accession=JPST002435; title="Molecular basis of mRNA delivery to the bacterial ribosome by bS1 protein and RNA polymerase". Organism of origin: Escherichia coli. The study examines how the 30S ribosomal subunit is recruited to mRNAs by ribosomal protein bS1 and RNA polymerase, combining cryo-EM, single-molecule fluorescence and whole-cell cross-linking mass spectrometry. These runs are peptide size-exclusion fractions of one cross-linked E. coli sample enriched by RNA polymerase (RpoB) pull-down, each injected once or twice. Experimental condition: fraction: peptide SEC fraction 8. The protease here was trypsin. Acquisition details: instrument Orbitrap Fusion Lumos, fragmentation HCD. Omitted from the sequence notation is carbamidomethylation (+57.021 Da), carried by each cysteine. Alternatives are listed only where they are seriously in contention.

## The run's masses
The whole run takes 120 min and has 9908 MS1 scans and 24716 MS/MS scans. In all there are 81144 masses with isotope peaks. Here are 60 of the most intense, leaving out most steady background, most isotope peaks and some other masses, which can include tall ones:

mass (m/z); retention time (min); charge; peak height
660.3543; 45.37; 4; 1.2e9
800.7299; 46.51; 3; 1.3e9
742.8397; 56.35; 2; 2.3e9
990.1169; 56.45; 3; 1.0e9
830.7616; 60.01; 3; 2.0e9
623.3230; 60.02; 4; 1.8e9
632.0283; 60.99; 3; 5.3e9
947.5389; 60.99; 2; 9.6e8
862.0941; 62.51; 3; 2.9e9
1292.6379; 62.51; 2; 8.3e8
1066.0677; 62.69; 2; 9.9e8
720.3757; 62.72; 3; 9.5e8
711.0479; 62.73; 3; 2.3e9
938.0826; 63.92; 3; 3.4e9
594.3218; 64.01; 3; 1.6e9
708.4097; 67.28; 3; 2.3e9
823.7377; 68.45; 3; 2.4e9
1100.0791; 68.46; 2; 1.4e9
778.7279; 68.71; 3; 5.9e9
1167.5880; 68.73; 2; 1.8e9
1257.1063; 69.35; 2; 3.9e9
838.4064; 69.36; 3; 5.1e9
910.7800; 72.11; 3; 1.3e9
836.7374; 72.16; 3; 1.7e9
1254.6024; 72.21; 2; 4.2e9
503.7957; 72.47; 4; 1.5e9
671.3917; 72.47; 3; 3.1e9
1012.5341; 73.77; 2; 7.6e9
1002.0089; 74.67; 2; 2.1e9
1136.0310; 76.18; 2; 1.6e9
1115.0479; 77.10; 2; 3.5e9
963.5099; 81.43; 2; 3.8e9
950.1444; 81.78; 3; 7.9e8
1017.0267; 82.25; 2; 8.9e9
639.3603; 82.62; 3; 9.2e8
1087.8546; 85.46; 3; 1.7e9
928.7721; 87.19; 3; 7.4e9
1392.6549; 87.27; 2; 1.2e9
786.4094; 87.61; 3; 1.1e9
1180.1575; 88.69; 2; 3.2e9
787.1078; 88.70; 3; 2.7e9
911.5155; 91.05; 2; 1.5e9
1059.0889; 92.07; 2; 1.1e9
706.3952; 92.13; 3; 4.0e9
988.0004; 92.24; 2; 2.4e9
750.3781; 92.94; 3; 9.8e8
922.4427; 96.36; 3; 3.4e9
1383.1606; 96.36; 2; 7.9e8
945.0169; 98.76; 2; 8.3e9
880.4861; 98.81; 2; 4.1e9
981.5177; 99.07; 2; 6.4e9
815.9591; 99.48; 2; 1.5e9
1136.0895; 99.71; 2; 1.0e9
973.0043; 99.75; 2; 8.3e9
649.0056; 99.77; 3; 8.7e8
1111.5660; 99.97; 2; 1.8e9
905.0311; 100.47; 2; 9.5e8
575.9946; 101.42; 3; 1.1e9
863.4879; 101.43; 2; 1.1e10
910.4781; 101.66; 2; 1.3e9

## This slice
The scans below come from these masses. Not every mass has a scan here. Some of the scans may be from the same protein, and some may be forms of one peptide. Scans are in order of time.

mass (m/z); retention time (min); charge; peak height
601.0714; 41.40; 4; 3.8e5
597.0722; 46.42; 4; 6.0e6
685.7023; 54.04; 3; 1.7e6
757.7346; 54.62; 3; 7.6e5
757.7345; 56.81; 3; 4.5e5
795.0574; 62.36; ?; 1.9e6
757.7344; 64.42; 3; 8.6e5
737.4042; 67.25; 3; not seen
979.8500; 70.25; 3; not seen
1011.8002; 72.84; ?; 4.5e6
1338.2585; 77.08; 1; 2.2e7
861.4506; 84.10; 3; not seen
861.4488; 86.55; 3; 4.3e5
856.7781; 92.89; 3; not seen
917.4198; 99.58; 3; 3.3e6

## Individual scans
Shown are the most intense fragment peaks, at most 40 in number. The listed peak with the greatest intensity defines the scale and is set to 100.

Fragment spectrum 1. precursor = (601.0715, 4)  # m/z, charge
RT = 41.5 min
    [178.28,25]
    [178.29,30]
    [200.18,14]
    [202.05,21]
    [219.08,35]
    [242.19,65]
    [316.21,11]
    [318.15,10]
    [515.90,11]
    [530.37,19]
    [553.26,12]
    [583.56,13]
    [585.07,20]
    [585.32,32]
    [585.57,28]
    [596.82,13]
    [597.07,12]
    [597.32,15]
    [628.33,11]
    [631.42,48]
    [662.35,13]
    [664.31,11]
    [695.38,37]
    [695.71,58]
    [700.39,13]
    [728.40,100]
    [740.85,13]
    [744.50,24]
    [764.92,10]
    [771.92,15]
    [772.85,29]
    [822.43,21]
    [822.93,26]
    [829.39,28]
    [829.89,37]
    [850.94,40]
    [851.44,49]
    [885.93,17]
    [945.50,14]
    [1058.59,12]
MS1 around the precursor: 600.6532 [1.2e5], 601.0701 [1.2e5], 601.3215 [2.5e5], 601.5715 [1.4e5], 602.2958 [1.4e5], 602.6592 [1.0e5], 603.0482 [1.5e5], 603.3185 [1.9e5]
Top candidate: AM[+15.9949]VVDQFREHEGEIITGVVKK
Est. probability: 90%
Explained peaks:
219.08  b2
316.21  y6++
318.15  b3
530.37  y5
553.26  b14+++
585.07  p-CH4SO++++
585.32  p-CH4SO++++ 13C
585.57  p-CH4SO++++ 13C2
596.82  p-NH3++++
597.07  p-NH3++++ 13C
597.32  p-NH3++++ 13C2
631.42  y6
662.35  y17+++
695.38  y18+++
695.71  y18+++ 13C
728.40  y19+++
744.50  y7
772.85  b13++
829.39  b14++
829.89  b14++ 13C
885.93  b15++

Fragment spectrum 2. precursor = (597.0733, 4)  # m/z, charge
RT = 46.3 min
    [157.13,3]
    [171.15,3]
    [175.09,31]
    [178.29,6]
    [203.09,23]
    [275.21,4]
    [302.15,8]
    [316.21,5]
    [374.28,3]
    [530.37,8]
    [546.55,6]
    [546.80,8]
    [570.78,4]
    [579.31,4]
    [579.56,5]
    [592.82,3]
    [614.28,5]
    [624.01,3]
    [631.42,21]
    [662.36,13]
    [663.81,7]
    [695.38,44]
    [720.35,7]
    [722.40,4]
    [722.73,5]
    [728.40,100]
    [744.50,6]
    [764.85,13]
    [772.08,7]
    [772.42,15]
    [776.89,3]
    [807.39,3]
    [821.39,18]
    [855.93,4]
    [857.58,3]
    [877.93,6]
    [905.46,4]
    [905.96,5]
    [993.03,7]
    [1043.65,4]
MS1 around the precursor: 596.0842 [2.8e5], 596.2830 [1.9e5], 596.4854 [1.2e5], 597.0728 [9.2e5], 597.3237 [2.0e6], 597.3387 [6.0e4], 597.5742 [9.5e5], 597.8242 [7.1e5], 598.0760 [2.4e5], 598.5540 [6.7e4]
Relative to scan 1, this peptide measures about 15.99 Da lighter. Shared peaks include scan 1's y5, y6, y6++, y7, y17+++, y18+++ and y19+++. Moved by the same mass, divided by the ion's charge: scan 1's b2 to 203.09, b3 to 302.15, b13++ to 764.85, b14++ to 821.39, b15++ to 877.93.
Top candidate: AMVVDQFREHEGEIITGVVKK
Est. probability: 99%
Explained peaks:
175.09  a2
203.09  b2
275.21  y2
302.15  b3
316.21  y6++
374.28  y3
530.37  y5
546.55  y19++++
546.80  y19++++ 13C
579.31  y20++++
579.56  y20++++ 13C
592.82  p-NH3++++
624.01  y16+++
631.42  y6
662.36  y17+++
695.38  y18+++
728.40  y19+++
744.50  y7
764.85  b13++
772.08  y20+++
772.42  y20+++ 13C
821.39  b14++
857.58  y8
877.93  b15++
993.03  y17++
1043.65  y10

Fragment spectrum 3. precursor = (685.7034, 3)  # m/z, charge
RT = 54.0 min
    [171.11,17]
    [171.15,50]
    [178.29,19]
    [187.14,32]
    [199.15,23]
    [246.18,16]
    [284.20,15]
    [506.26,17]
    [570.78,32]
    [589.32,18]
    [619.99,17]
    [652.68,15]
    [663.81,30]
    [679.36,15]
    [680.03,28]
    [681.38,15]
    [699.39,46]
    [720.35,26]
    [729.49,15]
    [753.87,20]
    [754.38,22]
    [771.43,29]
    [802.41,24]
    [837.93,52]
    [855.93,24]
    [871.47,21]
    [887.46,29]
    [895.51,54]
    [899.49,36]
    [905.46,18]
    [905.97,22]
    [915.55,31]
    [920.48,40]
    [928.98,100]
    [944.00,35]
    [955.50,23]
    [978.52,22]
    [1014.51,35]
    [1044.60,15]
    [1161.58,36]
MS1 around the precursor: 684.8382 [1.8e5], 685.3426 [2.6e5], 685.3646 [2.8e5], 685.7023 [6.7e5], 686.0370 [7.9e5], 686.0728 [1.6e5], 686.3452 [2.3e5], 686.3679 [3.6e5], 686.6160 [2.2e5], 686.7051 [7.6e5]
Top candidate: VVDQFREHEGEIITGVVK
Est. probability: 99%
Explained peaks:
171.15  a2
199.15  b2
246.18  y2
506.26  b8++
570.78  b9++
652.68  y17+++
663.81  b11++
680.03  p-NH3+++
720.35  b12++
729.49  y7
855.93  b15++
871.47  y15++
905.46  b16++
905.97  b16++ 13C
915.55  y9
920.48  y16-NH3++
928.98  y16++
978.52  y17++
1044.60  y10

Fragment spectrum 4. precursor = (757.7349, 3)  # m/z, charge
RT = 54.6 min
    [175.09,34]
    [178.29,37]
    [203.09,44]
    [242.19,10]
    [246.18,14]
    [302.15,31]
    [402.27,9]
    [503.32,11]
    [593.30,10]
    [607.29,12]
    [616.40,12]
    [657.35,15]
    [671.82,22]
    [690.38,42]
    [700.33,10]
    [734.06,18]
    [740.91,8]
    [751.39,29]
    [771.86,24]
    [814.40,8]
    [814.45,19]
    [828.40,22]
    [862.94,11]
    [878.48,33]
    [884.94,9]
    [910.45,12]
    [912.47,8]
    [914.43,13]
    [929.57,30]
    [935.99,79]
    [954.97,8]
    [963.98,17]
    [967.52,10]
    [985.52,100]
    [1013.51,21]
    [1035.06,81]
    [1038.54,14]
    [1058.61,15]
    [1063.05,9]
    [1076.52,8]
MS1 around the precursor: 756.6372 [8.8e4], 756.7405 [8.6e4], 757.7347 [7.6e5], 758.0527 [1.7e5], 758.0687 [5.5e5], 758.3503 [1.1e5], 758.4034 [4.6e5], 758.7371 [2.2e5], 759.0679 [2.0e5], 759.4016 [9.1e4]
Compared with scan 2, this peptide measures about 114.08 Da lighter. The peaks in common include that scan's b2 and b3. Shifted by that mass, divided by the ion's charge: scan 2's y10 to 929.57 (y9 here), y17++ to 935.99 (y16++ here), y18+++ to 657.35 (y17+++ here), y19+++ to 690.38 (y18+++ here), y20+++ to 734.06 (y19+++ here).
Top candidate: AMVVDQFREHEGE[+14.0157]IITGVVK
Est. probability: 90%
Explained peaks:
175.09  a2
203.09  b2
246.18  y2
302.15  b3
402.27  y4
503.32  y5
607.29  b10++
616.40  y6
657.35  y17+++
671.82  b11++
690.38  y18+++
700.33  b12++
734.06  y19+++
740.91  y13++
771.86  b13++
814.45  y14++
828.40  b14++
878.48  y15++
884.94  b15++
929.57  y9
935.99  y16++
954.97  b17-H2O++
963.98  b17++
985.52  y17++
1013.51  b18++
1035.06  y18++
1058.61  y10
1063.05  b19++
1076.52  b9

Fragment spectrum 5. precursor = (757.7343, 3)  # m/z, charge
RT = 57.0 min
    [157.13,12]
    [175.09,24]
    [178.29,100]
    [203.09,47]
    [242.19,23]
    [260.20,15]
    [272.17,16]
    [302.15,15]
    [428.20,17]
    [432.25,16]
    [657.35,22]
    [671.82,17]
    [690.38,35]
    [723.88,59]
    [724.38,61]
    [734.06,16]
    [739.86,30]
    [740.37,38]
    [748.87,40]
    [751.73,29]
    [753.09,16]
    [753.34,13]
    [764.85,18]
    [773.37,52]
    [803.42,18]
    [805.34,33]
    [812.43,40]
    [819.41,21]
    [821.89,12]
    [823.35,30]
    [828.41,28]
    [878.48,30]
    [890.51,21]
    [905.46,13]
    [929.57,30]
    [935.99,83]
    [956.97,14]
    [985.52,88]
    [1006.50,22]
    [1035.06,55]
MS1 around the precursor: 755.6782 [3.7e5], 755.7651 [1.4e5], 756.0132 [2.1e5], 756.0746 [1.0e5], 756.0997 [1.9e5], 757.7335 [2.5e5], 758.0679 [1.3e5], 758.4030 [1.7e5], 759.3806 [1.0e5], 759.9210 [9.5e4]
Top candidate: none found

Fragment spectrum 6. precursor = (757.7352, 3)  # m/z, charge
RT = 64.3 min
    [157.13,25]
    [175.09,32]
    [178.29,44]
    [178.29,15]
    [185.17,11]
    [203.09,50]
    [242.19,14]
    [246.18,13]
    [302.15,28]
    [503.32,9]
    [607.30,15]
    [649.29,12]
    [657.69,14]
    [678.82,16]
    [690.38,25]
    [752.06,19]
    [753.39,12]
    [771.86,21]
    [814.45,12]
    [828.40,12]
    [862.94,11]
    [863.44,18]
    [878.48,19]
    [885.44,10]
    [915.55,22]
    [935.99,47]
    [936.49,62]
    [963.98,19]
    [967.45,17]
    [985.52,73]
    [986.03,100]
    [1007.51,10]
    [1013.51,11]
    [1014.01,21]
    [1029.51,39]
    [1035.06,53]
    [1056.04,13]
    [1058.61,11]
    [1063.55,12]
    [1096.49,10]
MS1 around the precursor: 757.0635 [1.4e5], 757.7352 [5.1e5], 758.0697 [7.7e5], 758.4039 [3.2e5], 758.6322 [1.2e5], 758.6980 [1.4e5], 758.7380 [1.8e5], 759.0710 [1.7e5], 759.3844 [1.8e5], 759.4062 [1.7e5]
The same precursor as scan 4, but 10 min later. A modification may sit on another residue here, which would move the fragments between the two sites. Shared peaks include that scan's y5, y10, y14++, y15++, y16++, y17++, y18++ and y18+++.
Top candidate: AMVVDQFREHE[+14.0157]GEIITGVVK
Est. probability: 90%
Explained peaks:
175.09  a2
203.09  b2
246.18  y2
302.15  b3
503.32  y5
607.30  b10++
678.82  b11++
690.38  y18+++
752.06  p-NH3+++
771.86  b13++
814.45  y14++
828.40  b14++
878.48  y15++
915.55  y9
935.99  y16++
936.49  y16++ 13C
963.98  b17++
985.52  y17++
986.03  y17++ 13C
1013.51  b18++
1014.01  b18++ 13C
1035.06  y18++
1058.61  y10

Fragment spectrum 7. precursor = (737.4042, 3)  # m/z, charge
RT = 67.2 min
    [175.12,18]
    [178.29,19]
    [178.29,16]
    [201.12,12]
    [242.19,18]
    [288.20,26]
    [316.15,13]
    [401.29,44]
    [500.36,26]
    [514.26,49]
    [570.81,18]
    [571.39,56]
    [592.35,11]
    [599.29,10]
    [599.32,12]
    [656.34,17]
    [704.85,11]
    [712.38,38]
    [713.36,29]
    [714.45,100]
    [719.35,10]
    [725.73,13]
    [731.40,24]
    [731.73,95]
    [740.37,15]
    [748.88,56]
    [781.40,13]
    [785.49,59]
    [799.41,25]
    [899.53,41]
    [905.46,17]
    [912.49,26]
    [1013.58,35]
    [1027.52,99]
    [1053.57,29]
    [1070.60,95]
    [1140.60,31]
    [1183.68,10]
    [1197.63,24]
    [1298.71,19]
Top candidate: VNRDNISLDLGNNAE[+14.0157]AVILR
Est. probability: 90%
Explained peaks:
175.12  y1
201.12  internal IS
288.20  y2
316.15  internal SLD
401.29  y3
500.36  y4
514.26  b9++
570.81  b10++
571.39  y5
592.35  y11++
599.29  b5
599.32  b11++
656.34  b12++
704.85  b13-NH3++
712.38  b6
713.36  b13++
714.45  y6
731.40  p-H2O+++
731.73  p-NH3+++
740.37  b14-NH3++
748.88  b14++
781.40  b7-H2O
785.49  y7
799.41  b7
899.53  y8
905.46  b17++
912.49  b8
1013.58  y9
1027.52  b9
1053.57  y10-NH3
1070.60  y10
1140.60  b10
1183.68  y11
1197.63  b11
1298.71  y12

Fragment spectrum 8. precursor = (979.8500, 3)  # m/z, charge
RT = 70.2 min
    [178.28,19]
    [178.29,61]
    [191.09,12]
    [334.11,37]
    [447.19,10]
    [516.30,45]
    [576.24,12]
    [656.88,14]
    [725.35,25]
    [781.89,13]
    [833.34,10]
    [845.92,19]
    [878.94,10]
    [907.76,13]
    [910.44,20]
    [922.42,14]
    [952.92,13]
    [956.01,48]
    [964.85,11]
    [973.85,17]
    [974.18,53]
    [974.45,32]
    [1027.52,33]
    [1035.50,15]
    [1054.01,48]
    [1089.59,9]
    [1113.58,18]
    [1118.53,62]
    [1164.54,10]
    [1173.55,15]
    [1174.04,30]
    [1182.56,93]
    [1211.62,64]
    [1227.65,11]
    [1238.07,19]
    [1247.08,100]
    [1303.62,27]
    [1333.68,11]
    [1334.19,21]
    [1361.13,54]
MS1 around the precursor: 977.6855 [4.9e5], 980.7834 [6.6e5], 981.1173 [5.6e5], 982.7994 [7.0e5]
Top candidate: VNRDNISLDLGNNAEAVILREDMLPR
Est. probability: 60%
Explained peaks:
516.30  y4
656.88  y11++
956.01  y17++
973.85  p-H2O+++
974.18  p-NH3+++
1027.52  b9
1089.59  b20++
1113.58  y20++
1211.62  b22++
1333.68  b24++
1334.19  b24++ 13C

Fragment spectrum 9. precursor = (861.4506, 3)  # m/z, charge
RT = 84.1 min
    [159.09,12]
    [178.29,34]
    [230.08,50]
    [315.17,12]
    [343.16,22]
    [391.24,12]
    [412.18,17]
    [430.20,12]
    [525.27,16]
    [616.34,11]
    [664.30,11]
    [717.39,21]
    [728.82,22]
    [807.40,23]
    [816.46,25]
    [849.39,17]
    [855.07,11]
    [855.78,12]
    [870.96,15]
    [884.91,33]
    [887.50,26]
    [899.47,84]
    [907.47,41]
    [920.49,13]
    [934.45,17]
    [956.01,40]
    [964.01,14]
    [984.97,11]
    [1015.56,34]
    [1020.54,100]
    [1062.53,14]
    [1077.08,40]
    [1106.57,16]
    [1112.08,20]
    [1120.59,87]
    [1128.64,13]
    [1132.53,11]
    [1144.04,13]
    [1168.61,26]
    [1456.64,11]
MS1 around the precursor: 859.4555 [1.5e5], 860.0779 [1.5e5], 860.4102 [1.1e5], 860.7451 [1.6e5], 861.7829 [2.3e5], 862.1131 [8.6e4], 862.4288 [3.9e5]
Top candidate: unassigned

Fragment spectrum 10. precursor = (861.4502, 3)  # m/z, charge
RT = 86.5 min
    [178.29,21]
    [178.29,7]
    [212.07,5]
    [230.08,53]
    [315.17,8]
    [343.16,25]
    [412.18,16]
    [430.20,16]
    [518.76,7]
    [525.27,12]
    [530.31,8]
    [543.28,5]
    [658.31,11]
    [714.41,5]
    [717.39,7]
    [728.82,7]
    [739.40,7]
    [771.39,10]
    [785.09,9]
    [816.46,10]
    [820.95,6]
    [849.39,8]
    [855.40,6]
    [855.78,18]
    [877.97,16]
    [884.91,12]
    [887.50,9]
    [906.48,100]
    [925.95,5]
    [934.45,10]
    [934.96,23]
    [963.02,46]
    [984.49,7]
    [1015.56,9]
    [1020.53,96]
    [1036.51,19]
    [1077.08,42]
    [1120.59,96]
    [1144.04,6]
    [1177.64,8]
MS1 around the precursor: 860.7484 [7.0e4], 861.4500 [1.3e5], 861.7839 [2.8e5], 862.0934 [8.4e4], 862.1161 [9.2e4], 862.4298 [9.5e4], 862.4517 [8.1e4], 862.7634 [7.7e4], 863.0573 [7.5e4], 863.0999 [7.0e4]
Top candidate: DNISLDLGNNAEAVILRE[+14.0157]DMLPR
Est. probability: 10%
Competing matches: DNISLDLGNNAE[+14.0157]AVILREDMLPR, 10%; DNISLDLGNNAEAVILREDMLPR[+14.0157], 10%; DNISLDLGNNAEAVILR[+14.0157]EDMLPR, 5%
The fragments leave the site open.
Explained peaks for the first candidate:
212.07  b2-H2O
230.08  b2
315.17  a3
343.16  b3
412.18  b4-H2O
430.20  b4
525.27  b5-H2O
543.28  b5
658.31  b6
771.39  b7
785.09  y21+++
820.95  y14++
855.78  p-NH3+++
877.97  y15++
906.48  y16++
963.02  y17++
1020.53  y18++
1077.08  y19++
1120.59  y20++

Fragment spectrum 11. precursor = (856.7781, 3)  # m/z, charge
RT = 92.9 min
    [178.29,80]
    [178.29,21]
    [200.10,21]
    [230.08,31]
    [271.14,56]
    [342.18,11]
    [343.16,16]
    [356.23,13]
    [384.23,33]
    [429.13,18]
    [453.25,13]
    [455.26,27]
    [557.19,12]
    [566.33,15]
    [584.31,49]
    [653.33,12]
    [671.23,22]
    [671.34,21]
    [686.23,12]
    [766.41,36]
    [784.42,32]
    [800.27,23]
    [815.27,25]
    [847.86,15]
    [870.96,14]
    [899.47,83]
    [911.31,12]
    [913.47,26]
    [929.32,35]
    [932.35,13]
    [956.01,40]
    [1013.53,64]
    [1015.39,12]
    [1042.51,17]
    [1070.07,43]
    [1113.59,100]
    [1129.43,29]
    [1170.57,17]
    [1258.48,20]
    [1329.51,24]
Top candidate: DNISLDLGNNAEAVILREDMLPR
Est. probability: 90%
Explained peaks:
230.08  b2
343.16  b3
870.96  y15++
899.47  y16++
956.01  y17++
1013.53  y18++
1070.07  y19++
1113.59  y20++

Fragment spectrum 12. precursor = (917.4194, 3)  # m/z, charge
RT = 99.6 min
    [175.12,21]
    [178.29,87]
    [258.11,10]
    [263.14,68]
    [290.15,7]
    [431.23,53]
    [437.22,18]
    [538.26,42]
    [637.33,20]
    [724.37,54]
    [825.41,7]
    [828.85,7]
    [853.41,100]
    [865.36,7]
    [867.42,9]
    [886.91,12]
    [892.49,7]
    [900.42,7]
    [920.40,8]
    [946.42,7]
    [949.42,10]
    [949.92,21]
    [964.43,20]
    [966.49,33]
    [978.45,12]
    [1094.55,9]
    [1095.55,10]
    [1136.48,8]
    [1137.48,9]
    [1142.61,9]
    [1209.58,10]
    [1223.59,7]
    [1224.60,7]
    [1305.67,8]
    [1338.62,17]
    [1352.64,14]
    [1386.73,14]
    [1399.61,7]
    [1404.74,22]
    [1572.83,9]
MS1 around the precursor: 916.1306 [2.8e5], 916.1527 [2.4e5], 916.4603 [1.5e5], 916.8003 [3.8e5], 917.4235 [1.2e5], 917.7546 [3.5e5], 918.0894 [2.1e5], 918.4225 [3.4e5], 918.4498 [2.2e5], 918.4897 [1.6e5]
Top candidate: YE[+14.0157]DESLNLGDYVEDQIESVTFDR
Est. probability: 30%
Competing matches: YEDE[+14.0157]SLNLGDYVEDQIESVTFDR, 20%; YEDESLNLGDYVE[+14.0157]DQIESVTFDR, 15%; YED[+14.0157]ESLNLGDYVEDQIESVTFDR, 10%
The fragments leave the site open.
Explained peaks for the first candidate:
175.12  y1
263.14  internal YV
290.15  y2
437.22  y3
538.26  y4
637.33  y5
724.37  y6
853.41  y7
865.36  b7
886.91  y15++
966.49  y8
978.45  b8
1094.55  y9
1095.55  y9 13C
1209.58  y10
1338.62  y11

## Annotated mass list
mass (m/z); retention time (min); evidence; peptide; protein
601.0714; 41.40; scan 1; AM[+15.9949]VVDQFREHEGEIITGVVKK; nusA
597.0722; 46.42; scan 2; AMVVDQFREHEGEIITGVVKK; nusA
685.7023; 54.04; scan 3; VVDQFREHEGEIITGVVK; nusA
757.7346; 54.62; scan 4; AMVVDQFREHEGE[+14.0157]IITGVVK; nusA
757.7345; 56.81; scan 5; unknown; -
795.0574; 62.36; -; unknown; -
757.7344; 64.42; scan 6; AMVVDQFREHE[+14.0157]GEIITGVVK; nusA
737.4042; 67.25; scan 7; VNRDNISLDLGNNAE[+14.0157]AVILR; nusA
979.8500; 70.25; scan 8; VNRDNISLDLGNNAEAVILREDMLPR (uncertain); nusA, if the peptide is right
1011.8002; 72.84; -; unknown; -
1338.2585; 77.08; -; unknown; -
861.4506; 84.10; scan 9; unknown; -
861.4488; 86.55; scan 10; DNISLDLGNNAEAVILRE[+14.0157]DMLPR (only a guess); nusA, if the peptide is right
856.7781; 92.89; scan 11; DNISLDLGNNAEAVILREDMLPR; nusA
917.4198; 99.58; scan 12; YE[+14.0157]DESLNLGDYVEDQIESVTFDR (only a guess); nusA, if the peptide is right

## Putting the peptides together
- Scans 1, 2, 3, 4, 6, 7 and 11: 5 peptides of Transcription termination/antitermination protein NusA (nusA, P0AFF8). These scans cover residues 124-170 of its 495 residues. Scans 8, 10 and 12 may belong here too.